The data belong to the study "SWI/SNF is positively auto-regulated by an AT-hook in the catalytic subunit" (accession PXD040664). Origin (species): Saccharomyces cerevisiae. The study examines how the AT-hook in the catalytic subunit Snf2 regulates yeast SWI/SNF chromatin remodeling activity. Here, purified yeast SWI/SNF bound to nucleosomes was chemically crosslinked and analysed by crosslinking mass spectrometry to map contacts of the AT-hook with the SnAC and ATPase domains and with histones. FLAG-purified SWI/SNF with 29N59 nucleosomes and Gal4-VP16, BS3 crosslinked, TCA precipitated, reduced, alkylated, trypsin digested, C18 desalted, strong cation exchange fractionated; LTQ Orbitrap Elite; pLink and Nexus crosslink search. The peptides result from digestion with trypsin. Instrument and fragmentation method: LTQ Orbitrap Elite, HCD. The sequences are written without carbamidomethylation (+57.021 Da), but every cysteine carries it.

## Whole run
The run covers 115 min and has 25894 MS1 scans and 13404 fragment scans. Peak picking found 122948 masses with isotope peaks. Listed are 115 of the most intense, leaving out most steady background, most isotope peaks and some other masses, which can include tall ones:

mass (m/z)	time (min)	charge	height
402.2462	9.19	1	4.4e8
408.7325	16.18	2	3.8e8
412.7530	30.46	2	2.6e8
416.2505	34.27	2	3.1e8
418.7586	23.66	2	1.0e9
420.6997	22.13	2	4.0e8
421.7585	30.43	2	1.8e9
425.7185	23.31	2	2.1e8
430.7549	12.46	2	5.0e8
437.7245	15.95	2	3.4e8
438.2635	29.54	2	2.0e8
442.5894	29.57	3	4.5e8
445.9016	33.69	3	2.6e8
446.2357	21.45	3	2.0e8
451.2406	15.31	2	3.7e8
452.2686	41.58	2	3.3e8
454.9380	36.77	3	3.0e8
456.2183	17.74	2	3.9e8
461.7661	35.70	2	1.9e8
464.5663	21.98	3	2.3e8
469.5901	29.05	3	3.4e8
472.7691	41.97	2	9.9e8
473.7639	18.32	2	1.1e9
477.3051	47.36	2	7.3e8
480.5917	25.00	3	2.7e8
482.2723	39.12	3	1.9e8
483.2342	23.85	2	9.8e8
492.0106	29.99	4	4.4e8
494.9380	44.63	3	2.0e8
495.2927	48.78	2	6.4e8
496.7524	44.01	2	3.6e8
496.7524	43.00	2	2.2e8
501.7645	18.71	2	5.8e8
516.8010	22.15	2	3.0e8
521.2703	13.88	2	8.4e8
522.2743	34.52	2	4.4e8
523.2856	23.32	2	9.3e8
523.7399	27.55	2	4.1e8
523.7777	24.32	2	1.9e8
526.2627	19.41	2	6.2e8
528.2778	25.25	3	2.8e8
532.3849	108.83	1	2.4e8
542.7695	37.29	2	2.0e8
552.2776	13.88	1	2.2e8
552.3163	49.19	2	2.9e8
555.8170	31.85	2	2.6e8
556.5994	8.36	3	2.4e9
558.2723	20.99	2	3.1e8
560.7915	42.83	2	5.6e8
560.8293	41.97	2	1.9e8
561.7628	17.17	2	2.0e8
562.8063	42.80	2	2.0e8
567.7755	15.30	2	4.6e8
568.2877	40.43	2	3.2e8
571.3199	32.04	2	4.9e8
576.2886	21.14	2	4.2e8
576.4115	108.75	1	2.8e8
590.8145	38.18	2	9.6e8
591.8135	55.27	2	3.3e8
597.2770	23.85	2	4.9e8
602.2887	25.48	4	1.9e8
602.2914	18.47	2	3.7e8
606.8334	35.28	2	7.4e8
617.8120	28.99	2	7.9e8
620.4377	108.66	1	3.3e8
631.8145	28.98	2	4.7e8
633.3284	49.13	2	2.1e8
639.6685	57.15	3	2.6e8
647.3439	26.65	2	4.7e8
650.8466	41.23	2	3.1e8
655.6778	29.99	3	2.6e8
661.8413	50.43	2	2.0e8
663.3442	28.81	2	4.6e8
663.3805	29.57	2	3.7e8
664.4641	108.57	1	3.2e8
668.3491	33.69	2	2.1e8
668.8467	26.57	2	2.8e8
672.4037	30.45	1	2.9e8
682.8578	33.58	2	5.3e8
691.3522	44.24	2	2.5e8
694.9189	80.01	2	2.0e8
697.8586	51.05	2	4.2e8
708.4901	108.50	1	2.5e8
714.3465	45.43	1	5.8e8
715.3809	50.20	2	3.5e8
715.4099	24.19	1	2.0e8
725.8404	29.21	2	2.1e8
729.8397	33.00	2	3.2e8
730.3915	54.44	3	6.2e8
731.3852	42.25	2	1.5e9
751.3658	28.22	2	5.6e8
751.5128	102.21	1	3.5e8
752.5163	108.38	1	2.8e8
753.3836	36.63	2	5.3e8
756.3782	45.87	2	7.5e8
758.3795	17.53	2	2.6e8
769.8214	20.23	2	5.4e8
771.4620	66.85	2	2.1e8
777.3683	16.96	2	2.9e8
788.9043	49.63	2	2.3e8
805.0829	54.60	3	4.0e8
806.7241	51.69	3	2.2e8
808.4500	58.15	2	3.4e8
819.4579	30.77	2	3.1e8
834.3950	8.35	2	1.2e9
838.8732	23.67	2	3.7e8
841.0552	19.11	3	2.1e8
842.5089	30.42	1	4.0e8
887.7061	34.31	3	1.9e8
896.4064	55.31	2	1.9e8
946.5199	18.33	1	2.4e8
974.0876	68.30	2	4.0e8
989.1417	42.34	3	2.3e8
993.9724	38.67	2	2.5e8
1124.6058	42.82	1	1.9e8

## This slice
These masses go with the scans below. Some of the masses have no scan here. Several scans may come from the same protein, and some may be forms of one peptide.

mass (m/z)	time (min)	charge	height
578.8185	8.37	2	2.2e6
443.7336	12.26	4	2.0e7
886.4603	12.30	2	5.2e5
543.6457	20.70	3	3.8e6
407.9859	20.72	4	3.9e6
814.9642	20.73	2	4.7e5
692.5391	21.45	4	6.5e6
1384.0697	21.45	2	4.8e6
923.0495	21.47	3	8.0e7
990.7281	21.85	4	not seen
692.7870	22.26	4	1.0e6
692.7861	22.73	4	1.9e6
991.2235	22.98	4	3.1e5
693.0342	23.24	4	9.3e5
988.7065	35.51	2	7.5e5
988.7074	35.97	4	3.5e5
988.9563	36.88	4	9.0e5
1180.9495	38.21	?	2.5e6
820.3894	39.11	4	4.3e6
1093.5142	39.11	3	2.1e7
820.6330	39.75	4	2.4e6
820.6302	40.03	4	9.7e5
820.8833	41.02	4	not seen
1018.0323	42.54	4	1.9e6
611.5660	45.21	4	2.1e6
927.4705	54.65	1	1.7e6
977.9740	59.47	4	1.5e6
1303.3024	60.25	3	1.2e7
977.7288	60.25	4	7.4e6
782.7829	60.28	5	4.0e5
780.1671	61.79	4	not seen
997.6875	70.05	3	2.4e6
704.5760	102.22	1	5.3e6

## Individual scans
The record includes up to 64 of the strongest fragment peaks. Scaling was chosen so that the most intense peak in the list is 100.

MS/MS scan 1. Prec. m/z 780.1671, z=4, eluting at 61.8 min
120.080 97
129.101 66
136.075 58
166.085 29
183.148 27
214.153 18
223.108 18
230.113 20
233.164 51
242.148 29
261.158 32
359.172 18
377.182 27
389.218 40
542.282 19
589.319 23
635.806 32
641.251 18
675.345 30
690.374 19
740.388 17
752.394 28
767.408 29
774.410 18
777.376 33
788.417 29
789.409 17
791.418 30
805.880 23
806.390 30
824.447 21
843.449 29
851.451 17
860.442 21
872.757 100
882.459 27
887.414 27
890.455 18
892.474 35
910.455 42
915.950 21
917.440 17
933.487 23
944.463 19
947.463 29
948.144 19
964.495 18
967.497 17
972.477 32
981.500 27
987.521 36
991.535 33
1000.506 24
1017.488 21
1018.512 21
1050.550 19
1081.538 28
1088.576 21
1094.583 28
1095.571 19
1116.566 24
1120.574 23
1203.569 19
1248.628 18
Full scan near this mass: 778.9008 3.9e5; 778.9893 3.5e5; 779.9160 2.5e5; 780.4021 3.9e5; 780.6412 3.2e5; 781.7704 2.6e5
Ranked matches:
1) FTQIPPSSAALQTQIPTTLEVTTTTLNNK at M+2 (0.35)
2) FTQIPPSSAALQTQ(+0.98)IPTTLEVTTTTLNNK at M+1 (0.30)
3) FTQIPPSSAALQ(+0.98)TQIPTTLEVTTTTLNNK at M+1 (0.25)
Protein: DNA damage checkpoint protein LCD1 (LCD1, Q04377)
Peak annotations, taking the likeliest candidate:
ion	m/z
immonium F	120.08
y1-H2O+	129.10
internal SAA	230.11
y2+	261.16
b3-H2O+	359.17
b3+	377.18
internal PTTLE	542.28
y5+	589.32
y6+	690.37
y7-NH3+	774.41
y7+	791.42
y8+	892.47
y9+	991.54
b10+	1000.51
b11-H2O+	1095.57
y10+	1120.57

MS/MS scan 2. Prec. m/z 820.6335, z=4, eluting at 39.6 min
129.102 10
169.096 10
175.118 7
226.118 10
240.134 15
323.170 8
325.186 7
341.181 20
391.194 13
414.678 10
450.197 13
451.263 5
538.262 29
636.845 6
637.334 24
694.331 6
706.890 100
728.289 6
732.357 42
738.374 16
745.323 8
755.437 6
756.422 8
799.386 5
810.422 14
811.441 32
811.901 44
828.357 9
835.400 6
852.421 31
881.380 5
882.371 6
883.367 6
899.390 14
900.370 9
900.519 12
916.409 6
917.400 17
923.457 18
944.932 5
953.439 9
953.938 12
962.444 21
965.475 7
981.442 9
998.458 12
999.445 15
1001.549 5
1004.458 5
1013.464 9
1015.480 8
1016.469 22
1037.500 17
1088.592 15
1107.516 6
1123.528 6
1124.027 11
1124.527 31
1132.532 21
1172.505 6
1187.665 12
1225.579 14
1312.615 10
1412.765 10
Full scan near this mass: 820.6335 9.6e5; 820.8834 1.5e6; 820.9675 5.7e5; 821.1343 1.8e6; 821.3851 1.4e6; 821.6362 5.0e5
Ranked matches:
1) TSNNN(+0.98)NVTAVPAATPANTNNSTSNANTVFSER (0.30)
2) TSNN(+0.98)NNVTAVPAATPANTNNSTSNANTVFSER (0.25)
3) TSN(+0.98)NNNVTAVPAATPANTNNSTSNANTVFSER (0.25)
4) TSNNNN(+0.98)VTAVPAATPANTNNSTSNANTVFSER (0.10)
Protein: SWI/SNF chromatin-remodeling complex subunit SWI1 (SWI1, P09547)
Peak annotations, taking the likeliest candidate:
ion	m/z
internal PA	169.10
y1+	175.12
internal PAA	240.13
internal PAAT	341.18
y3+	391.19
y4+	538.26
y5+	637.33
b7-NH3+	728.29
y6+	738.37
b8-H2O+	828.36
y7-NH3+	835.40
y7+	852.42
b9-H2O+	899.39
b9-NH3+	900.37
b9+	917.40
y8+	923.46
y18-H2O++	953.44
y18-NH3++	953.94
y18++	962.44
b10-H2O+	998.46
b10-NH3+	999.45
y19-NH3++	1004.46
b10+	1016.47
y9+	1037.50
y10-NH3+	1107.52
y22-H2O++	1123.53
y22-NH3++	1124.03
y10+	1124.53
y22++	1132.53
y11+	1225.58
y12+	1312.62

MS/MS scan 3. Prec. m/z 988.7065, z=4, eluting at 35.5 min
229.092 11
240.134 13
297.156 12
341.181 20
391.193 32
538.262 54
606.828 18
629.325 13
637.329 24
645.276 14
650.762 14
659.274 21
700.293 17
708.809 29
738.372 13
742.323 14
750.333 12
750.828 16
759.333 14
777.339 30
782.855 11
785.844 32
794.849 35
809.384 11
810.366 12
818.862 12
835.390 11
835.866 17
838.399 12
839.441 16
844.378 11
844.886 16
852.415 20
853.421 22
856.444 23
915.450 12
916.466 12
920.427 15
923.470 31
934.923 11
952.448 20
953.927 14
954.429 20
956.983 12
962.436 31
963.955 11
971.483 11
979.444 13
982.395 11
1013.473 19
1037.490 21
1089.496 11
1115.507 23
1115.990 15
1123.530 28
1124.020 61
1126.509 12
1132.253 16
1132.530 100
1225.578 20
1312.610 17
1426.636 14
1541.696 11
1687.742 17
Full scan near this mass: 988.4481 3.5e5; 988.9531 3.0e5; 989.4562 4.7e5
Ranked matches:
1) NNSN(+0.98)NKTSNNNNVTAVPAATPANTNNSTSNANTVFSER at M+1 (0.80)
2) something else (0.20)
Protein: SWI/SNF chromatin-remodeling complex subunit SWI1 (SWI1, P09547), if the peptide is right
Peak annotations:
ion	m/z
b2+	229.09
internal PAA	240.13
internal PAAT	341.18
y3+	391.19
y4+	538.26
y5+	637.33
b12-NH3++	650.76
b12++	659.27
b13-NH3++	700.29
b13++	708.81
y6+	738.37
b14-H2O++	750.33
b14-NH3++	750.83
b14++	759.33
b15-H2O++	785.84
b15++	794.85
y7-NH3+	835.39
b16-NH3++	835.87
b16++	844.38
b16++ isotope	844.89
y7+	852.42
y7+ isotope	853.42
y8+	923.47
y18-NH3++	953.93
y18-NH3++ isotope	954.43
y18++	962.44
b19++	963.96
y9+	1037.49
b22-H2O++	1089.50
y22-H2O++	1123.53
y22-NH3++	1124.02
y22++	1132.53
y11+	1225.58
y12+	1312.61
y13+	1426.64
b31-NH3++	1541.70
b16+	1687.74

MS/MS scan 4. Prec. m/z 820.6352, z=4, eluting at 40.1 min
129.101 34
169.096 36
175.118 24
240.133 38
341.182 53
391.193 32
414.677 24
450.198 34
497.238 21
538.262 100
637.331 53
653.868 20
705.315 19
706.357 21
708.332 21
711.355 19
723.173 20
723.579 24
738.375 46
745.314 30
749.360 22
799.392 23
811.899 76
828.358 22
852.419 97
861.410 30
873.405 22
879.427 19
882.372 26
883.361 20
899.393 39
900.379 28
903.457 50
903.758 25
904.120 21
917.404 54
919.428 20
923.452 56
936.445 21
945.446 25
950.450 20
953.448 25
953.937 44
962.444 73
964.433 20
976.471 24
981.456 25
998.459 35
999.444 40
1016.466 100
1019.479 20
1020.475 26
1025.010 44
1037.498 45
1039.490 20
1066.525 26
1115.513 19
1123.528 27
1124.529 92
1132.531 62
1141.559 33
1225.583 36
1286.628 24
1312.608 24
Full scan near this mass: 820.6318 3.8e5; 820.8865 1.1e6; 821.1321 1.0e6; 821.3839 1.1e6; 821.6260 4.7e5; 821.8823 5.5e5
Ranked matches:
1) TSNNN(+0.98)NVTAVPAATPANTNNSTSNANTVFSER (0.25)
2) TSNN(+0.98)NNVTAVPAATPANTNNSTSNANTVFSER (0.25)
3) TSN(+0.98)NNNVTAVPAATPANTNNSTSNANTVFSER (0.25)
4) TSNNNN(+0.98)VTAVPAATPANTNNSTSNANTVFSER (0.15)
Protein: SWI/SNF chromatin-remodeling complex subunit SWI1 (SWI1, P09547)
Peak annotations, taking the likeliest candidate:
ion	m/z
internal PA	169.10
y1+	175.12
internal PAA	240.13
internal PAAT	341.18
y3+	391.19
y4+	538.26
y5+	637.33
y13-NH3++	705.32
y6+	738.38
b7+	745.31
b8-H2O+	828.36
y7+	852.42
b9-H2O+	899.39
b9-NH3+	900.38
b9+	917.40
y8+	923.45
y18-H2O++	953.45
y18-NH3++	953.94
y18++	962.44
b10-H2O+	998.46
b10-NH3+	999.44
b10+	1016.47
y9-H2O+	1019.48
y9-NH3+	1020.48
y9+	1037.50
y20-H2O++	1039.49
y22-H2O++	1123.53
y10+	1124.53
y22++	1132.53
y11+	1225.58
y12+	1312.61

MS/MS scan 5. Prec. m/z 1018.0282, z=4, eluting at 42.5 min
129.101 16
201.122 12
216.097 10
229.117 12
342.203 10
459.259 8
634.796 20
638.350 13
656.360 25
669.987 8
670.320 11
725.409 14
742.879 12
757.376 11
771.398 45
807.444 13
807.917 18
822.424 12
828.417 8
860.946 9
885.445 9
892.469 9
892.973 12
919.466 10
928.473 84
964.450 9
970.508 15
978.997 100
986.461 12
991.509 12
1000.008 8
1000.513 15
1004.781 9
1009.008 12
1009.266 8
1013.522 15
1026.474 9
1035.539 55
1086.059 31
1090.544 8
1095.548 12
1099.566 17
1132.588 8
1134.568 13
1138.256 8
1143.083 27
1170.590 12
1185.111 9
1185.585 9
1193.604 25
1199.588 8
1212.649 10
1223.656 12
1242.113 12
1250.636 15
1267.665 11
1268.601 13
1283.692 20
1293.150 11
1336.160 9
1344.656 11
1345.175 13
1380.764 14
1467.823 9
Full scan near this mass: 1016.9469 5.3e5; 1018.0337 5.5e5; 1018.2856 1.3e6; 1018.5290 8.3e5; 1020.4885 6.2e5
Ranked matches:
1) EVITNVKPPSTTLSTNTNTITPDSSSVAIEAKPQSPQSK at M+1 (0.80)
2) EVITNVKPPSTTLSTN(+0.98)TNTITPDSSSVAIEAKPQSPQSK (0.15)
Protein: DNA damage checkpoint protein LCD1 (LCD1, Q04377)
Peak annotations, taking the likeliest candidate:
ion	m/z
y1-H2O+	129.10
a2+	201.12
internal TN	216.10
b2+	229.12
b3+	342.20
y4+	459.26
b6-H2O+	638.35
b6+	656.36
b14-H2O++	725.41
y7+	771.40
y16++	822.42
b17++	892.47
b17++ isotope	892.97
y18-H2O++	919.47
y18++	928.47
y19++	979.00
b19-NH3++	991.51
b19++	1000.01
b19++ isotope	1000.51
precursor-NH3++++	1013.52
y20++	1035.54
y21++	1086.06
y32+++	1095.55
y10+	1099.57
y22-NH3++	1134.57
y33+++	1138.26
y22++	1143.08
y23-NH3++	1185.11
y23++	1193.60
y11+	1212.65
y24-NH3++	1242.11
y24++	1250.64
b12+	1267.67
y12+	1283.69
y26-NH3++	1336.16
y26++	1344.66
b13+	1380.76
b14+	1467.82

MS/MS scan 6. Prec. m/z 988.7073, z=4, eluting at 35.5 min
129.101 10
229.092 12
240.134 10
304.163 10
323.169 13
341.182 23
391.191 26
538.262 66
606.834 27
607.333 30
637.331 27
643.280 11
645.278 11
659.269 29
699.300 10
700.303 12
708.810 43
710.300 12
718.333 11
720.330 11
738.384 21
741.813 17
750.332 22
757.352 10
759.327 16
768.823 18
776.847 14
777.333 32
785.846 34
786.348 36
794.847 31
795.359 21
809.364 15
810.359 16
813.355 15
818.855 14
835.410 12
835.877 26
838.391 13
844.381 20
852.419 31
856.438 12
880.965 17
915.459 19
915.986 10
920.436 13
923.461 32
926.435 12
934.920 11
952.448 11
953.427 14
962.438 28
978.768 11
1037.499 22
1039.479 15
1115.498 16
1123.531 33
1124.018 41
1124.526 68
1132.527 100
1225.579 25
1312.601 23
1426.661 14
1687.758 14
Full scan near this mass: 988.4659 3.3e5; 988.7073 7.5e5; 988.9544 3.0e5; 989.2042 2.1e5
Ranked matches:
1) NNSN(+0.98)NKTSNNNNVTAVPAATPANTNNSTSNANTVFSER at M+1 (0.90)
Protein: SWI/SNF chromatin-remodeling complex subunit SWI1 (SWI1, P09547)
Peak annotations:
ion	m/z
b2+	229.09
internal PAA	240.13
y2+	304.16
internal PAAT	341.18
y3+	391.19
y4+	538.26
y5+	637.33
b12++	659.27
b13-NH3++	700.30
b13++	708.81
y6+	738.38
b14-H2O++	750.33
b14++	759.33
b15-H2O++	785.85
b15-NH3++	786.35
b15++	794.85
y7-NH3+	835.41
b16-NH3++	835.88
b16++	844.38
y7+	852.42
y8+	923.46
y18-H2O++	953.43
y18++	962.44
y9+	1037.50
y20-H2O++	1039.48
y22-H2O++	1123.53
y22-NH3++	1124.02
y10+	1124.53
y22++	1132.53
y11+	1225.58
y12+	1312.60
y13+	1426.66
b16+	1687.76

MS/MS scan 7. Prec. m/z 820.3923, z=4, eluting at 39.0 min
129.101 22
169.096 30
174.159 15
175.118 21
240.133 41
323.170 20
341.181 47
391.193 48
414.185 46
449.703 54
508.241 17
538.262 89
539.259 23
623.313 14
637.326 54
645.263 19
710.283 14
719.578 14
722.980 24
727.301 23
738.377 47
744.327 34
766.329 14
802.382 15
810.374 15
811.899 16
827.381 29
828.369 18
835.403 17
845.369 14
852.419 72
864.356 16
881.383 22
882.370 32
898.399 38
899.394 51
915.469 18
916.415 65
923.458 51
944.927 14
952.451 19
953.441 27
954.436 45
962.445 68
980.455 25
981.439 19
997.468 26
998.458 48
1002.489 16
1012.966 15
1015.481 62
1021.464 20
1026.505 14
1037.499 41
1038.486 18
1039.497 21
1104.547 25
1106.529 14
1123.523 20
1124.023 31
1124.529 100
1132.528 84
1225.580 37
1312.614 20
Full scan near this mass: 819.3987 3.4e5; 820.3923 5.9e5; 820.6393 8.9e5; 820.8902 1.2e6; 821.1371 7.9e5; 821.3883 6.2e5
Ranked matches:
1) TSNNNNVTAVPAATPANTNNSTSNANTVFSER (0.99)
Protein: SWI/SNF chromatin-remodeling complex subunit SWI1 (SWI1, P09547)
Peak annotations:
ion	m/z
internal PA	169.10
y1+	175.12
internal PAA	240.13
internal PAAT	341.18
y3+	391.19
y4+	538.26
y5+	637.33
b6+	645.26
b7-NH3+	727.30
y6+	738.38
b7+	744.33
b8+	845.37
y7+	852.42
b9-H2O+	898.40
b9+	916.42
y8+	923.46
y18-H2O++	953.44
y18++	962.45
b10-H2O+	997.47
b10-NH3+	998.46
y19++	1012.97
b10+	1015.48
y9+	1037.50
y10-H2O+	1106.53
y22-H2O++	1123.52
y22-NH3++	1124.02
y10+	1124.53
y22++	1132.53
y11+	1225.58
y12+	1312.61

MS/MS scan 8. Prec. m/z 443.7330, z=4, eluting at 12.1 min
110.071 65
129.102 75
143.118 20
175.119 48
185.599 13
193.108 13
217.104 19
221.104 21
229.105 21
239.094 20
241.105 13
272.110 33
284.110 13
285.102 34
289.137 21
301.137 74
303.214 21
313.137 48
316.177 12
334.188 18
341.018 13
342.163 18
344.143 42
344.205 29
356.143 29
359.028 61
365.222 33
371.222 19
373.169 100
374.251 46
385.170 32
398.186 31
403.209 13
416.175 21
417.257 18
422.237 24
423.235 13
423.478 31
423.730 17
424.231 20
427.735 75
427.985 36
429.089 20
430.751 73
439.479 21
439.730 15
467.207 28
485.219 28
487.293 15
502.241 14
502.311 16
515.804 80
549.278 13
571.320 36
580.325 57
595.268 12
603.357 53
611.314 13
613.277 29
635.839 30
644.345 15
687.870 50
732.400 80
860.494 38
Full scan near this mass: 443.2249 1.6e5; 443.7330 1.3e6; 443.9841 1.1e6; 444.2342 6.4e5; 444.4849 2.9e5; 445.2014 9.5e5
Ranked matches:
1) HM(+15.99)ISQEGIKETQAKR (0.99)
Protein: SWI/SNF chromatin-remodeling complex subunit SWI1 (SWI1, P09547)
Peak annotations:
ion	m/z
immonium H	110.07
y1+	175.12
b2-CH4SO+	221.10
b2+	285.10
y2+	303.21
b3-CH4SO+	334.19
y9+++	344.21
y3+	374.25
b3+	398.19
y7-NH3++	422.24
precursor-CH4SO++++	427.74
precursor-CH4SO++++ isotope	427.99
y7++	430.75
precursor-NH3++++	439.48
precursor-NH3++++ isotope	439.73
b4-H2O+	467.21
b4+	485.22
y8++	487.29
y4+	502.31
y9++	515.80
b5-CH4SO+	549.28
y10-H2O++	571.32
y10++	580.33
b5-H2O+	595.27
y5+	603.36
b5+	613.28
y11-NH3++	635.84
y12++	687.87
y6+	732.40
y7+	860.49

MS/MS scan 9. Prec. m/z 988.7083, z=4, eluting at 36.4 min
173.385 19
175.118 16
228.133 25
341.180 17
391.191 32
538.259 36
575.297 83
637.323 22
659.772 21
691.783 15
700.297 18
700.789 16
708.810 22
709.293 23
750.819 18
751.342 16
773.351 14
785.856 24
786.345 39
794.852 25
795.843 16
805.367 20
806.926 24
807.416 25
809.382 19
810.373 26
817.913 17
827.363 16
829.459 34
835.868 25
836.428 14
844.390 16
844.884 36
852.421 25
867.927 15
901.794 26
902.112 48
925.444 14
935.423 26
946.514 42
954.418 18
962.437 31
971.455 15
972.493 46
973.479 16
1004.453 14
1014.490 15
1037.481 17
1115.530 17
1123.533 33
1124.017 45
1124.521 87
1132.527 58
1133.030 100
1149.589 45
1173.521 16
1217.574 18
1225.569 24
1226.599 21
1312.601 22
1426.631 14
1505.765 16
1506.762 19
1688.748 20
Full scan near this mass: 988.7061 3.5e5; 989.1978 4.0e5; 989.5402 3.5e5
Ranked matches:
1) NNSNNKTSNN(+0.98)NNVTAVPAATPANTNNSTSNANTVFSER at M+1 (0.10)
2) NNSNNKTSN(+0.98)NNNVTAVPAATPANTNNSTSNANTVFSER at M+1 (0.10)
3) NNSNNKTSNN(+0.98)N(+0.98)NVTAVPAATPANTNNSTSNANTVFSER (0.10)
4) NNSNNKTSN(+0.98)N(+0.98)NNVTAVPAATPANTNNSTSNANTVFSER (0.05)
5) something else (0.65)
Protein: SWI/SNF chromatin-remodeling complex subunit SWI1 (SWI1, P09547), if the peptide is right
Peak annotations, taking the likeliest candidate:
ion	m/z
y1+	175.12
internal PAAT	341.18
y3+	391.19
y4+	538.26
y5+	637.32
b13-NH3++	700.30
b13++	708.81
b14-NH3++	750.82
b7+	773.35
b15-H2O++	785.86
b15-NH3++	786.35
b15++	794.85
b16-NH3++	835.87
b16++	844.39
b16++ isotope	844.88
y7+	852.42
y18++	962.44
y19-NH3++	1004.45
b20++	1014.49
y9+	1037.48
y22-H2O++	1123.53
y22-NH3++	1124.02
y10+	1124.52
y22++	1132.53
y22++ isotope	1133.03
y23-NH3++	1173.52
y24++	1217.57
y11+	1225.57
y12+	1312.60
y13+	1426.63

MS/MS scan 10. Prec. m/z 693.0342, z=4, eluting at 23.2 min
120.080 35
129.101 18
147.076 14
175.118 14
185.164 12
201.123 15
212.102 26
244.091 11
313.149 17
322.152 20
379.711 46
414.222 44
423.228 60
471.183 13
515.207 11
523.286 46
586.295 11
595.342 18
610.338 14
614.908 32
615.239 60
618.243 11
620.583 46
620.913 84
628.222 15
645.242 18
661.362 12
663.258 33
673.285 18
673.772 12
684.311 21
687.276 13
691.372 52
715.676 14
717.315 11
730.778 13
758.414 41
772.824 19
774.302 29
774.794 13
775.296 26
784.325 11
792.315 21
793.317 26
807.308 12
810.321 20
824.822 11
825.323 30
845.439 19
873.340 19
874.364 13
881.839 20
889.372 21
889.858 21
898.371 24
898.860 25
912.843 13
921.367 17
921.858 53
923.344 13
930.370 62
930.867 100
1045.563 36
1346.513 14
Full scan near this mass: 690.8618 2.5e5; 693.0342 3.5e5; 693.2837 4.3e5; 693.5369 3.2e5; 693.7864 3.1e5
Ranked matches:
1) SSSASNEFVPNTSDN(+0.98)NNNSNNHN(+0.98)M(+15.99)R (0.10)
2) SSSASNEFVPNTSDNNNNSN(+0.98)NHNM(+15.99)R at M+1 (0.10)
3) SSSASNEFVPNTSDNN(+0.98)NNSNNHN(+0.98)M(+15.99)R (0.10)
4) SSSASNEFVPNTSDNNNN(+0.98)SNNHN(+0.98)M(+15.99)R (0.05)
5) something else (0.65)
Protein: SWI/SNF chromatin-remodeling complex subunit SWI1 (SWI1, P09547), if the peptide is right
Peak annotations, taking the likeliest candidate:
ion	m/z
immonium F	120.08
a2+	147.08
y1+	175.12
b3-H2O+	244.09
y2+	322.15
y16+++	620.91
b7-H2O+	645.24
b7+	663.26
y11++	673.77
y13++	774.79
b8-H2O+	792.32
y14-CH4SO++	793.32
b8+	810.32
y14++	825.32
y15-H2O++	873.34
y7+	889.37
y16-CH4SO++	898.86
y16-H2O++	921.86
y16++	930.87
y11+	1346.51

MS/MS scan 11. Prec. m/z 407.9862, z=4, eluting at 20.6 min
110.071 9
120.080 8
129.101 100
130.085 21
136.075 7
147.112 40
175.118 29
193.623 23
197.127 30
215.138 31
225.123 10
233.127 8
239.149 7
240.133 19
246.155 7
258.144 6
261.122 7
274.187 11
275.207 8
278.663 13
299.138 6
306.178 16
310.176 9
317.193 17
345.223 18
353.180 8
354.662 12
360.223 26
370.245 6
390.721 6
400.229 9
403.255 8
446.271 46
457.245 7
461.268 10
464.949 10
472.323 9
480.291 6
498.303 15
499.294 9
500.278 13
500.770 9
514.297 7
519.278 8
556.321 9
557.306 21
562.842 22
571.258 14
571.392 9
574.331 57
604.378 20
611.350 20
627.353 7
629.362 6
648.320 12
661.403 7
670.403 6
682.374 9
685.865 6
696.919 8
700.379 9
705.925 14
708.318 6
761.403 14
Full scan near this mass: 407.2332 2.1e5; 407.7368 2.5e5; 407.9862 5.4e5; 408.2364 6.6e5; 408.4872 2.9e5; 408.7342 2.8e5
Ranked matches:
1) LKQELQKLEDEKK (0.99)
Protein: DNA damage checkpoint protein LCD1 (LCD1, Q04377)
Peak annotations:
ion	m/z
y1-H2O+	129.10
y1-NH3+	130.09
y1+	147.11
y3-H2O++	193.62
y2+	275.21
b3+	370.25
b4+	499.29
y8-H2O++	500.28
y8-NH3++	500.77
y4+	519.28
y9-NH3++	557.31
y5+	648.32
y11-NH3++	685.87
y6+	761.40

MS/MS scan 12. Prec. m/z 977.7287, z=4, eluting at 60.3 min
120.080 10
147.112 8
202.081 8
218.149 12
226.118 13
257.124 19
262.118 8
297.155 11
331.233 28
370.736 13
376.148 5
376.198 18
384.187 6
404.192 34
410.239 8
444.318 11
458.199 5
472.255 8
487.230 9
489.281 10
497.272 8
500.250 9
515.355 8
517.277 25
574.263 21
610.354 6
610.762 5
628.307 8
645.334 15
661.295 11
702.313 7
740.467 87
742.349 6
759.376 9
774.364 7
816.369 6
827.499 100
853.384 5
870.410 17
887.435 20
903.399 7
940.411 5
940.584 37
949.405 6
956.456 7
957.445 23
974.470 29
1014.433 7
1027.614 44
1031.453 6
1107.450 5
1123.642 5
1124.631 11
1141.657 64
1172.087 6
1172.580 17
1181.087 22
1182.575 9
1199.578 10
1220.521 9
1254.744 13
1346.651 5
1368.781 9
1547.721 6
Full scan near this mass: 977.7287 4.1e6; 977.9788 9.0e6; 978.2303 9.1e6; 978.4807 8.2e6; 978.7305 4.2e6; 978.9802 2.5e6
Ranked matches:
1) AANFIQNQSPQFNSPYDSNNSNTNLNSLSPQAILAK (0.99)
Protein: SWI/SNF chromatin-remodeling complex subunit SWI1 (SWI1, P09547)
Peak annotations:
ion	m/z
immonium F	120.08
y1+	147.11
internal NS	202.08
y2+	218.15
internal PQ	226.12
b3+	257.12
internal NF	262.12
internal PQA	297.16
y3+	331.23
y7++	370.74
internal PYD	376.15
a4+	376.20
internal SPQA	384.19
b4+	404.19
internal PQAI	410.24
y4+	444.32
internal QNQS	458.20
internal PQFN	487.23
a5+	489.28
b5-NH3+	500.25
y5+	515.36
b5+	517.28
internal PQFNS	574.26
b6-NH3+	628.31
b6+	645.33
y7+	740.47
b7-NH3+	742.35
b7+	759.38
y8+	827.50
b8-NH3+	870.41
b8+	887.44
y9+	940.58
b9-H2O+	956.46
b9-NH3+	957.45
b9+	974.47
y10+	1027.61
y11-H2O+	1123.64
y11-NH3+	1124.63
y11+	1141.66
y22-H2O++	1172.09
y22-NH3++	1172.58
y22++	1181.09
b11+	1199.58
y12+	1254.74
b12+	1346.65
y13+	1368.78
b14+	1547.72

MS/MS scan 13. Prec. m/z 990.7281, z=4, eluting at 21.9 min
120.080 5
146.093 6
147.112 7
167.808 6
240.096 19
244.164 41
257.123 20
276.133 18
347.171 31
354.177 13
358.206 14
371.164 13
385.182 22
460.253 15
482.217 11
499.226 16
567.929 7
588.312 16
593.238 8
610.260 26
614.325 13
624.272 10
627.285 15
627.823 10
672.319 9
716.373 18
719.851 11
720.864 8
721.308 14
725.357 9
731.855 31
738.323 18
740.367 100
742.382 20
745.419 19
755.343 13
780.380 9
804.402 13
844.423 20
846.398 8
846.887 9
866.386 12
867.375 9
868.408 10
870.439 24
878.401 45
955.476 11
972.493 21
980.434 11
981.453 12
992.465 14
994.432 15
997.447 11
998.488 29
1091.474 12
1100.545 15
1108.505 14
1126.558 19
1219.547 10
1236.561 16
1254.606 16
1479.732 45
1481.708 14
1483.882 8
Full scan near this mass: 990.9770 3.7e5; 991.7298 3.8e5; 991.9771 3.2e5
Ranked matches:
1) FQALQQQQQQQQNQQQQNQQPQQQQQQQQNPK (0.99)
Protein: SWI/SNF chromatin-remodeling complex subunit SWI1 (SWI1, P09547)
Peak annotations:
ion	m/z
immonium F	120.08
y1+	147.11
y2+	244.16
internal QQ	257.12
b2+	276.13
b3+	347.17
internal QQP	354.18
y3+	358.21
internal QQN	371.16
internal QQQ	385.18
b4+	460.25
internal QQQN	499.23
b5+	588.31
y5+	614.33
y10++	627.82
b6+	716.37
y6-NH3+	725.36
y12-NH3++	731.86
y12++	740.37
y6+	742.38
y13++	804.40
b7+	844.42
y7+	870.44
b8-NH3+	955.48
b8+	972.49
y8+	998.49
b9+	1100.55
y9+	1126.56
y10+	1254.61
y12+	1479.73

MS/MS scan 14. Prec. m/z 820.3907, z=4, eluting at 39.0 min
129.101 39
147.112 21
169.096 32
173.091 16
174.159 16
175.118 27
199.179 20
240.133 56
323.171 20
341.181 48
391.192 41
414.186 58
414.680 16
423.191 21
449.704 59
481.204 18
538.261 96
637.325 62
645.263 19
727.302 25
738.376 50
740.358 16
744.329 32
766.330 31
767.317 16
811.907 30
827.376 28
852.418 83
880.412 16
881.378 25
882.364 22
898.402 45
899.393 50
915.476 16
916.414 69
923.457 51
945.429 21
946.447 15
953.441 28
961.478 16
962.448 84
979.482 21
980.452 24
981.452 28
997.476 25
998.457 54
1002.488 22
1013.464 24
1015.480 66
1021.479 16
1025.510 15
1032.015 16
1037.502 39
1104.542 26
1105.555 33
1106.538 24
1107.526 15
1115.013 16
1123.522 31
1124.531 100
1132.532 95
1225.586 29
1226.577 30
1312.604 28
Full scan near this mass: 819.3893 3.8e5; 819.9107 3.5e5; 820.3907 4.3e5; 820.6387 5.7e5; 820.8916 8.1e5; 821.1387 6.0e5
Same precursor as scan 7 and at about the same time. Recurring here: scan 7's y7+, y8+, y9+, y10+, y11+, y12+, y18++ and y22++.
Ranked matches:
1) TSNNNNVTAVPAATPANTNNSTSNANTVFSER (0.99)
Protein: SWI/SNF chromatin-remodeling complex subunit SWI1 (SWI1, P09547)
Peak annotations:
ion	m/z
internal PA	169.10
internal TA	173.09
y1+	175.12
internal PAA	240.13
internal PAAT	341.18
y3+	391.19
y4+	538.26
y5+	637.33
b6+	645.26
b7-NH3+	727.30
y6+	738.38
b7+	744.33
b8-H2O+	827.38
y7+	852.42
b9-H2O+	898.40
b9-NH3+	899.39
b9+	916.41
y8+	923.46
y18-H2O++	953.44
y18++	962.45
b10-H2O+	997.48
b10-NH3+	998.46
b10+	1015.48
y9+	1037.50
y10-H2O+	1106.54
y22-H2O++	1123.52
y10+	1124.53
y22++	1132.53
y11+	1225.59
y12+	1312.60

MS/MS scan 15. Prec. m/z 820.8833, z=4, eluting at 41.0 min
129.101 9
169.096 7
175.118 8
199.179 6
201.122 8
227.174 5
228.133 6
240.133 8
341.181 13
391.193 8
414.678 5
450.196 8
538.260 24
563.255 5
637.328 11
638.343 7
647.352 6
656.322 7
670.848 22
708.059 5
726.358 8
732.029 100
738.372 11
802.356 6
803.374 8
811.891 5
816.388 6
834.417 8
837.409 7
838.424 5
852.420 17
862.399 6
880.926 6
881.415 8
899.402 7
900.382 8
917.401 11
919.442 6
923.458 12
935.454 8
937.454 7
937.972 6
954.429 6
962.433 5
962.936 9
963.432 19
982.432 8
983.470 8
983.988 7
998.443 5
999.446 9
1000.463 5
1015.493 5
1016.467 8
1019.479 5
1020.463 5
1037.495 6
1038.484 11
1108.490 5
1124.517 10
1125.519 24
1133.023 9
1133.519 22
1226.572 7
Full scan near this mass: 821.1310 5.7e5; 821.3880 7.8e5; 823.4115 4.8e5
Ranked matches:
1) TSNNN(+0.98)NVTAVPAATPANTNNSTSN(+0.98)ANTVFSER (0.25)
2) TSNNNN(+0.98)VTAVPAATPANTNNSTSN(+0.98)ANTVFSER (0.20)
3) TSNN(+0.98)NNVTAVPAATPANTNNSTSN(+0.98)ANTVFSER (0.20)
4) TSN(+0.98)NNNVTAVPAATPANTNNSTSN(+0.98)ANTVFSER (0.20)
5) something else (0.15)
Protein: SWI/SNF chromatin-remodeling complex subunit SWI1 (SWI1, P09547)
Peak annotations, taking the likeliest candidate:
ion	m/z
y1+	175.12
internal PAA	240.13
internal PAAT	341.18
y3+	391.19
y4+	538.26
y10++	563.26
y5+	637.33
y6+	738.37
precursor-H2O++++	816.39
y7-H2O+	834.42
y7+	852.42
b9-NH3+	900.38
b9+	917.40
y8+	923.46
y18-NH3++	954.43
y18++	962.94
y18++ isotope	963.43
b10-H2O+	998.44
b10-NH3+	999.45
b10+	1016.47
y9-H2O+	1020.46
y9+	1038.48
y10-NH3+	1108.49
y22-NH3++	1124.52
y10+	1125.52
y22++	1133.02
y22++ isotope	1133.52
y11+	1226.57

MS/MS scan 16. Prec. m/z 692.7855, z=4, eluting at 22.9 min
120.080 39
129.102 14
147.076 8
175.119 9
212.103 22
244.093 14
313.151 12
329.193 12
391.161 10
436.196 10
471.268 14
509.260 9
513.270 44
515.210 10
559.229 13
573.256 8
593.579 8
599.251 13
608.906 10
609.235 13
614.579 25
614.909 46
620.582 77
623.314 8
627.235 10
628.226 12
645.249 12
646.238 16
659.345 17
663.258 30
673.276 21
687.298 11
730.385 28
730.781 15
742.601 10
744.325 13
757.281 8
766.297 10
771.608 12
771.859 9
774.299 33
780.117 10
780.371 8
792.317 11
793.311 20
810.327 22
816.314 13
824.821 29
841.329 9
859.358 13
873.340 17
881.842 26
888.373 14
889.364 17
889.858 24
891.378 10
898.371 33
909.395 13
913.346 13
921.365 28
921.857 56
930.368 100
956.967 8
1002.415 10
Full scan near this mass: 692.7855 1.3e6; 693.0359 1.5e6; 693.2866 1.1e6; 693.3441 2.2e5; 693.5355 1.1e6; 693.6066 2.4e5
Ranked matches:
1) SSSASNEFVPNTSDNNN(+0.98)NSNNHNM(+15.99)R (0.55)
2) SSSASNEFVPNTSDN(+0.98)NNNSNNHNM(+15.99)R (0.20)
3) SSSASNEFVPNTSDNN(+0.98)NNSNNHNM(+15.99)R (0.15)
Protein: SWI/SNF chromatin-remodeling complex subunit SWI1 (SWI1, P09547)
Peak annotations, taking the likeliest candidate:
ion	m/z
immonium F	120.08
a2+	147.08
y1+	175.12
internal PN	212.10
b3-H2O+	244.09
internal PNT	313.15
internal NEF	391.16
y3+	436.20
y4-CH4SO+	509.26
internal PNTSD	515.21
y9++	559.23
y4+	573.26
y16+++	620.58
b7-H2O+	645.25
b7+	663.26
y5+	687.30
y12++	730.78
y13++	774.30
b8-H2O+	792.32
b8+	810.33
y14-NH3++	816.31
y14++	824.82
y15++	881.84
y7+	888.37
b9-H2O+	891.38
y16-CH4SO++	898.37
b9+	909.40
y16-H2O++	921.37
y16-NH3++	921.86
y16++	930.37
y8+	1002.42

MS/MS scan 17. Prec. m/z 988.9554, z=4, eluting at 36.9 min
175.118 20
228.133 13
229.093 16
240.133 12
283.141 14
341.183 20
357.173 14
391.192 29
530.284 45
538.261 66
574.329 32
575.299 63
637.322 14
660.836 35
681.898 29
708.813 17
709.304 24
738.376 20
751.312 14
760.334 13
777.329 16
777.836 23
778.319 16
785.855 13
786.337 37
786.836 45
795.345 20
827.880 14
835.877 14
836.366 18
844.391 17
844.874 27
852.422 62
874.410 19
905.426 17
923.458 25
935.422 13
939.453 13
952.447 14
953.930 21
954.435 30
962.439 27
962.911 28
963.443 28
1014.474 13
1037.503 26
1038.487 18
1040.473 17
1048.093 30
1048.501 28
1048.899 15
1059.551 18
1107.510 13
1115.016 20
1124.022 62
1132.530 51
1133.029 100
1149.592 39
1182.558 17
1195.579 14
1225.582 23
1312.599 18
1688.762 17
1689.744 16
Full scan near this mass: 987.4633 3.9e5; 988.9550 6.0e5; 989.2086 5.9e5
Ranked matches:
1) NNSN(+0.98)NKTSNNNNVTAVPAATPANTNNSTSNANTVFSER at M+2 (0.15)
2) NNSNNKTSNNN(+0.98)NVTAVPAATPANTNNSTSNANTVFSER at M+2 (0.15)
3) NNSNN(+0.98)KTSNNNNVTAVPAATPANTNNSTSNANTVFSER at M+2 (0.15)
4) NNSNNKTSNN(+0.98)NNVTAVPAATPANTNNSTSNANTVFSER at M+2 (0.15)
5) something else (0.40)
Protein: SWI/SNF chromatin-remodeling complex subunit SWI1 (SWI1, P09547), if the peptide is right
Peak annotations, taking the likeliest candidate:
ion	m/z
y1+	175.12
b2+	229.09
internal PAA	240.13
internal PAN	283.14
internal PAAT	341.18
y3+	391.19
y4+	538.26
y5+	637.32
b13++	708.81
y6+	738.38
b15-H2O++	785.86
b15-NH3++	786.34
b15-NH3++ isotope	786.84
b16-NH3++	835.88
b16++	844.39
y7+	852.42
y8+	923.46
y18-NH3++	953.93
y18-NH3++ isotope	954.44
y18++	962.44
b20++	1014.47
y9+	1037.50
y20++	1048.50
y10-NH3+	1107.51
y22-NH3++	1124.02
y22++	1132.53
y22++ isotope	1133.03
y11+	1225.58
y12+	1312.60

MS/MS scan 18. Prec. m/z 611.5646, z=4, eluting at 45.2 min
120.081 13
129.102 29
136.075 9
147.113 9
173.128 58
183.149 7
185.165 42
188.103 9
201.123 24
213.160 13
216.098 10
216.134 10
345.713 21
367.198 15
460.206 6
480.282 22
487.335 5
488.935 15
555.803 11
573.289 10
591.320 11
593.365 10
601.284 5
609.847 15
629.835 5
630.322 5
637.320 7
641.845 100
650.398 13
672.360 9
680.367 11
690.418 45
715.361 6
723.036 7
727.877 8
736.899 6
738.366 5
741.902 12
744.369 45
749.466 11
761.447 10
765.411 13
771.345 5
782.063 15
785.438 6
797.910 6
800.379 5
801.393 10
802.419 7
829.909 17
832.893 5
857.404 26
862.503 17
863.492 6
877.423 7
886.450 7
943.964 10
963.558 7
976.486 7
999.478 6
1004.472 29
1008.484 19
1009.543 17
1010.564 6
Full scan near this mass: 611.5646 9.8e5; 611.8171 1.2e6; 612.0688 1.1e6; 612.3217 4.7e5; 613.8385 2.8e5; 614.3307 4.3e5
Ranked matches:
1) VISKEDIGM(+15.99)DSDKFTAPIIGYK (0.99)
Protein: DNA damage checkpoint protein LCD1 (LCD1, Q04377)
Peak annotations:
ion	m/z
immonium F	120.08
y1-H2O+	129.10
immonium Y	136.08
y1+	147.11
internal IS-CO	173.13
a2+	185.17
internal IS	201.12
b2+	213.16
internal SK	216.13
y6++	345.71
y3+	367.20
internal SKED	460.21
y4+	480.28
y5+	593.37
b6+	672.36
y6+	690.42
y19+++	715.36
y13++	727.88
y20+++	744.37
y21+++	782.06
b7+	785.44
y15-CH4SO++	797.91
y14++	801.39
y15++	829.91
b15-H2O++	832.89
y8+	862.50
b16++	877.42
y16++	886.45
y17++	943.96
y18-CH4SO++	976.49
y18-H2O++	999.48
y18++	1008.48

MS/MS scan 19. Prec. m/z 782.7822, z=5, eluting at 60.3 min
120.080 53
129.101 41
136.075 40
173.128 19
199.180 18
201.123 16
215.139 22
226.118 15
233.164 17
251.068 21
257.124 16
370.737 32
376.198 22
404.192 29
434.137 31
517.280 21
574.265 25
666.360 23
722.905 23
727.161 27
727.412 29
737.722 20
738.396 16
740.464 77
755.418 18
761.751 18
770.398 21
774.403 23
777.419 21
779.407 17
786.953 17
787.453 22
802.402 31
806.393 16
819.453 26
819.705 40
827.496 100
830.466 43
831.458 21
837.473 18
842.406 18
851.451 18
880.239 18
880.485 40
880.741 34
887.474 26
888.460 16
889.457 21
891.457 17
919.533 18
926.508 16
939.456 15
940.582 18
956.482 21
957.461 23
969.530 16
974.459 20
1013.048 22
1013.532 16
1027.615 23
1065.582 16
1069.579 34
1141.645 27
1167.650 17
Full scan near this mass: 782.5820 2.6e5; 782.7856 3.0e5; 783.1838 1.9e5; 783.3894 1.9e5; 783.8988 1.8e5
Ranked matches:
1) AANFIQNQSPQFNSPYDSNNSNTNLNSLSPQAILAK at M+2 (0.20)
2) AANFIQNQSPQFNSPYDSNNSNTN(+0.98)LNSLSPQAILAK at M+1 (0.15)
3) AANFIQNQSPQFN(+0.98)SPYDSNNSNTNLNSLSPQAILAK at M+1 (0.15)
4) AANFIQNQSPQFNSPYDSNNSN(+0.98)TNLNSLSPQAILAK at M+1 (0.10)
5) something else (0.40)
Protein: SWI/SNF chromatin-remodeling complex subunit SWI1 (SWI1, P09547), if the peptide is right
Peak annotations, taking the likeliest candidate:
ion	m/z
immonium F	120.08
y1-H2O+	129.10
immonium Y	136.08
y2-NH3+	201.12
b3+	257.12
y7++	370.74
a4+	376.20
b4+	404.19
b5+	517.28
internal PQFNS	574.27
y7+	740.46
y8+	827.50
y9+	940.58
b9+	974.46
y10+	1027.62
y11+	1141.65

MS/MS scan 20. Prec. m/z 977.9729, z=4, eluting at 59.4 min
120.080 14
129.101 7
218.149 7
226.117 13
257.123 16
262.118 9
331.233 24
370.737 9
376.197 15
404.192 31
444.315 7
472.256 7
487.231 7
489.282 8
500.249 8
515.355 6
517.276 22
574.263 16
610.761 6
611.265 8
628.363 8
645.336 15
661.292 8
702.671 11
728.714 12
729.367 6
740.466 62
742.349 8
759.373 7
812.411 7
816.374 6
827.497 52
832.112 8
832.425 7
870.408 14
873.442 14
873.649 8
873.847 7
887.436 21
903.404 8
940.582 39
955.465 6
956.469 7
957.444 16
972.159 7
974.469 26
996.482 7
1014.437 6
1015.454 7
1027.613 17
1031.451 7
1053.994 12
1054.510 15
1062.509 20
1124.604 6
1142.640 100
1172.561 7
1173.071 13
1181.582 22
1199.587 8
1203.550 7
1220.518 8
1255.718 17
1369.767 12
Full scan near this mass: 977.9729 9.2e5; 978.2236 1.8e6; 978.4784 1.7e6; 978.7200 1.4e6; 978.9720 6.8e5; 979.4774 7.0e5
Against scan 12, this peptide measures about 0.98 Da heavier. Recurring here: that scan's y3+, y4+, y5+, y7+, y7++, y8+, y9+ and y10+. Shifted by that mass, divided by the ion's charge: scan 12's y11+ to 1142.64, y12+ to 1255.72, y13+ to 1369.77, y22++ to 1181.58.
Ranked matches:
1) AANFIQNQSPQFNSPYDSNNSNTNLN(+0.98)SLSPQAILAK (0.99)
Protein: SWI/SNF chromatin-remodeling complex subunit SWI1 (SWI1, P09547)
Peak annotations:
ion	m/z
immonium F	120.08
y1-H2O+	129.10
y2+	218.15
internal PQ	226.12
b3+	257.12
internal NF	262.12
y3+	331.23
y7++	370.74
a4+	376.20
b4+	404.19
y4+	444.32
internal PQFN	487.23
a5+	489.28
b5-NH3+	500.25
y5+	515.36
b5+	517.28
internal PQFNS	574.26
y12++	628.36
b6+	645.34
y7+	740.47
b7-NH3+	742.35
b7+	759.37
y8+	827.50
b8-NH3+	870.41
b8+	887.44
y9+	940.58
b9-NH3+	957.44
b9+	974.47
y10+	1027.61
y11+	1142.64
y22-NH3++	1173.07
y22++	1181.58
b11+	1199.59
y12+	1255.72
y13+	1369.77

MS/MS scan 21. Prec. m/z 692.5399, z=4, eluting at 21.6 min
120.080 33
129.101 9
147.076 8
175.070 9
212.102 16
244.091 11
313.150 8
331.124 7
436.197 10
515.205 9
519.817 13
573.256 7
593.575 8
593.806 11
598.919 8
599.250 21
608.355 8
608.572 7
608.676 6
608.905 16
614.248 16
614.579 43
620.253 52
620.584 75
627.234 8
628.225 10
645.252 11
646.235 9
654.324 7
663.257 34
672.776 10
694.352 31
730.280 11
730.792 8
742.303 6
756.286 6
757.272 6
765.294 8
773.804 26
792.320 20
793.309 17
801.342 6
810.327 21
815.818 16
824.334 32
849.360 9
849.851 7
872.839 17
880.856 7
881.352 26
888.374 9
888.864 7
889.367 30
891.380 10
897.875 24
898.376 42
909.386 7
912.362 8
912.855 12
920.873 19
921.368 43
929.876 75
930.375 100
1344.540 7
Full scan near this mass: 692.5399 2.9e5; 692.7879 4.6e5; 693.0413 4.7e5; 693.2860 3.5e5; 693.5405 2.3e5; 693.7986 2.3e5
Ranked matches:
1) SSSASNEFVPNTSDNNNNSNNHNM(+15.99)R (0.99)
Protein: SWI/SNF chromatin-remodeling complex subunit SWI1 (SWI1, P09547)
Peak annotations:
ion	m/z
immonium F	120.08
a2+	147.08
b2+	175.07
internal PN	212.10
b3-H2O+	244.09
internal PNT	313.15
internal SNE	331.12
y3+	436.20
y4+	573.26
y16+++	620.25
y16+++ isotope	620.58
b7-H2O+	645.25
b7-NH3+	646.24
b7+	663.26
y11++	672.78
y13-NH3++	765.29
y13++	773.80
b8-H2O+	792.32
y6+	801.34
b8+	810.33
y14-NH3++	815.82
y14++	824.33
y15-NH3++	872.84
y15++	881.35
y7+	888.37
b9-H2O+	891.38
y16-CH4SO++	897.88
y16-CH4SO++ isotope	898.38
b9+	909.39
y16-H2O++	920.87
y16-NH3++	921.37
y16++	929.88
y16++ isotope	930.38
y11+	1344.54

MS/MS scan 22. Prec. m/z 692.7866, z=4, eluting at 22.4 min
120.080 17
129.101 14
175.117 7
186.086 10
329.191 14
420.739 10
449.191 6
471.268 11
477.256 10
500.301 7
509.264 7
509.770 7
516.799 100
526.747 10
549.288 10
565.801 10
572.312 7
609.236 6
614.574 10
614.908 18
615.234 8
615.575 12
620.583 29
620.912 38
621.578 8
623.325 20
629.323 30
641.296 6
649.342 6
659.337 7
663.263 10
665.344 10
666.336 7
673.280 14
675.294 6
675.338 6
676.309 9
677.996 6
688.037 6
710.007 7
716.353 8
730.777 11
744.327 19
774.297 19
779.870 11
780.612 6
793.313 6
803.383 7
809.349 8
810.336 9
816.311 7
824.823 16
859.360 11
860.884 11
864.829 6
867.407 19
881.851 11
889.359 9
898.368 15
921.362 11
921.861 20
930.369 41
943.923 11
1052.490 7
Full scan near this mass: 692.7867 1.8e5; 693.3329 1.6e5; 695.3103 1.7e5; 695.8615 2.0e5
Ranked matches:
1) SSSASNEFVPNTSDNNNNSN(+0.98)NHNM(+15.99)R (0.35)
2) SSSASNEFVPNTSDNNNNSNN(+0.98)HNM(+15.99)R (0.30)
3) SSSASNEFVPNTSDNNNNSNNHN(+0.98)M(+15.99)R (0.20)
4) something else (0.15)
Protein: SWI/SNF chromatin-remodeling complex subunit SWI1 (SWI1, P09547), if the peptide is right
Peak annotations, taking the likeliest candidate:
ion	m/z
immonium F	120.08
y1+	175.12
y16+++	620.58
y16+++ isotope	620.91
b7+	663.26
y11++	673.28
y12++	730.78
y13++	774.30
b8-NH3+	793.31
b8+	810.34
y14-NH3++	816.31
y14++	824.82
y15++	881.85
y7+	889.36
y16-CH4SO++	898.37
y16-H2O++	921.36
y16-NH3++	921.86
y16++	930.37

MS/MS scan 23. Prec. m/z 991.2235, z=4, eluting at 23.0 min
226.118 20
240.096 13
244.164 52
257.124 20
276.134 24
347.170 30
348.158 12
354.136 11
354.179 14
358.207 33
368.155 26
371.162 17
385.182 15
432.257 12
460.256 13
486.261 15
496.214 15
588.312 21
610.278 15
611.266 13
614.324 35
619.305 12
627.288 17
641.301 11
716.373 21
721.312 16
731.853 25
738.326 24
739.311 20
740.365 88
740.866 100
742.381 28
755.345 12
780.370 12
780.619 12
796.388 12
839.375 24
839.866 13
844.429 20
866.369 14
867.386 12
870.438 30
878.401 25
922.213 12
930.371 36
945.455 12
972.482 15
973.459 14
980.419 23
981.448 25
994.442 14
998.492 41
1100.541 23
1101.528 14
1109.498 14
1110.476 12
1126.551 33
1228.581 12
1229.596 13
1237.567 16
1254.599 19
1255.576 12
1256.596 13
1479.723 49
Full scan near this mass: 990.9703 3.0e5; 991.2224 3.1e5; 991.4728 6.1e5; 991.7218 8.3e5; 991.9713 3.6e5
Ranked matches:
1) FQALQQQQQQ(+0.98)QQNQQQQNQQPQQQQQQQQNPK at M+1 (0.35)
2) FQALQQQQQQQ(+0.98)QNQQQQNQQPQQQQQQQQNPK at M+1 (0.20)
3) something else (0.45)
Protein: SWI/SNF chromatin-remodeling complex subunit SWI1 (SWI1, P09547), if the peptide is right
Peak annotations, taking the likeliest candidate:
ion	m/z
internal QP	226.12
y2+	244.16
internal QQ	257.12
b2+	276.13
b3+	347.17
y3+	358.21
internal QQQ	385.18
a4+	432.26
b4+	460.26
y4+	486.26
b5+	588.31
y5+	614.32
y10-NH3++	619.31
b6+	716.37
y12-NH3++	731.85
y12++	740.37
y12++ isotope	740.87
y6+	742.38
b7+	844.43
y7+	870.44
b8+	972.48
y8+	998.49
b9+	1100.54
y9+	1126.55
b10+	1229.60
y10+	1254.60
y12+	1479.72

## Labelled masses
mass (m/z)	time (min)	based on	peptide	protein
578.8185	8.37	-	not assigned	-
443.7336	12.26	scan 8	HM(+15.99)ISQEGIKETQAKR	SWI1
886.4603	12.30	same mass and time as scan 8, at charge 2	HM(+15.99)ISQEGIKETQAKR	SWI1
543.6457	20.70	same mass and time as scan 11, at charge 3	LKQELQKLEDEKK	LCD1
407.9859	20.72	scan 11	LKQELQKLEDEKK	LCD1
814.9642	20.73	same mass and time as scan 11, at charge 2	LKQELQKLEDEKK	LCD1
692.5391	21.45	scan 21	SSSASNEFVPNTSDNNNNSNNHNM(+15.99)R	SWI1
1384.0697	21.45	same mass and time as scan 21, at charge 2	SSSASNEFVPNTSDNNNNSNNHNM(+15.99)R	SWI1
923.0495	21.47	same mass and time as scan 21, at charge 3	SSSASNEFVPNTSDNNNNSNNHNM(+15.99)R	SWI1
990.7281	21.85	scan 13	FQALQQQQQQQQNQQQQNQQPQQQQQQQQNPK	SWI1
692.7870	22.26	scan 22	SSSASNEFVPNTSDNNNNSN(+0.98)NHNM(+15.99)R (only a guess)	SWI1, if the peptide is right
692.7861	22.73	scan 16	SSSASNEFVPNTSDNNN(+0.98)NSNNHNM(+15.99)R (site uncertain)	SWI1
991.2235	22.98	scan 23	FQALQQQQQQ(+0.98)QQNQQQQNQQPQQQQQQQQNPK at M+1 (only a guess)	SWI1, if the peptide is right
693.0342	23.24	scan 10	SSSASNEFVPNTSDN(+0.98)NNNSNNHN(+0.98)M(+15.99)R (only a guess)	SWI1, if the peptide is right
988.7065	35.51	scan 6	NNSN(+0.98)NKTSNNNNVTAVPAATPANTNNSTSNANTVFSER at M+1	SWI1
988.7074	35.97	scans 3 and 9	NNSN(+0.98)NKTSNNNNVTAVPAATPANTNNSTSNANTVFSER at M+1 (uncertain)	SWI1, if the peptide is right
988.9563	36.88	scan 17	NNSN(+0.98)NKTSNNNNVTAVPAATPANTNNSTSNANTVFSER at M+2 (only a guess)	SWI1, if the peptide is right
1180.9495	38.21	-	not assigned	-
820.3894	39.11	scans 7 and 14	TSNNNNVTAVPAATPANTNNSTSNANTVFSER	SWI1
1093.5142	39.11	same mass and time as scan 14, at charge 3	TSNNNNVTAVPAATPANTNNSTSNANTVFSER	SWI1
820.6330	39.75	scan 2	TSNNN(+0.98)NVTAVPAATPANTNNSTSNANTVFSER (site uncertain)	SWI1
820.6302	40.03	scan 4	TSNNN(+0.98)NVTAVPAATPANTNNSTSNANTVFSER (site uncertain)	SWI1
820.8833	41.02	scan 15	TSNNN(+0.98)NVTAVPAATPANTNNSTSN(+0.98)ANTVFSER (site uncertain)	SWI1
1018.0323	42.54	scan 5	EVITNVKPPSTTLSTNTNTITPDSSSVAIEAKPQSPQSK at M+1 (uncertain)	LCD1
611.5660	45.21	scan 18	VISKEDIGM(+15.99)DSDKFTAPIIGYK	LCD1
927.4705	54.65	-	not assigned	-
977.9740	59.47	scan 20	AANFIQNQSPQFNSPYDSNNSNTNLN(+0.98)SLSPQAILAK	SWI1
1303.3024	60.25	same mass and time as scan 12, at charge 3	AANFIQNQSPQFNSPYDSNNSNTNLNSLSPQAILAK	SWI1
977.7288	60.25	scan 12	AANFIQNQSPQFNSPYDSNNSNTNLNSLSPQAILAK	SWI1
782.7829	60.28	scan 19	AANFIQNQSPQFNSPYDSNNSNTNLNSLSPQAILAK at M+2 (only a guess)	SWI1, if the peptide is right
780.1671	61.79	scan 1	FTQIPPSSAALQTQIPTTLEVTTTTLNNK at M+2 (uncertain)	LCD1
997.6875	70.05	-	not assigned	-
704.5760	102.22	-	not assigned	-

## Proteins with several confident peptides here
- Scans 1, 5, 11 and 18: 4 peptides of DNA damage checkpoint protein LCD1 (LCD1, Q04377). These scans cover residues 28-56, 114-126, 139-177 and 519-540 of its 747 residues.
- Scans 2, 4, 6, 7, 8, 12, 13, 14, 15, 16, 20 and 21: 6 peptides of SWI/SNF chromatin-remodeling complex subunit SWI1 (SWI1, P09547). These scans cover residues 132-167, 267-329, 344-375 and 491-505 of its 1314 residues. Scans 3, 9, 10, 17, 19, 22 and 23 may belong here too.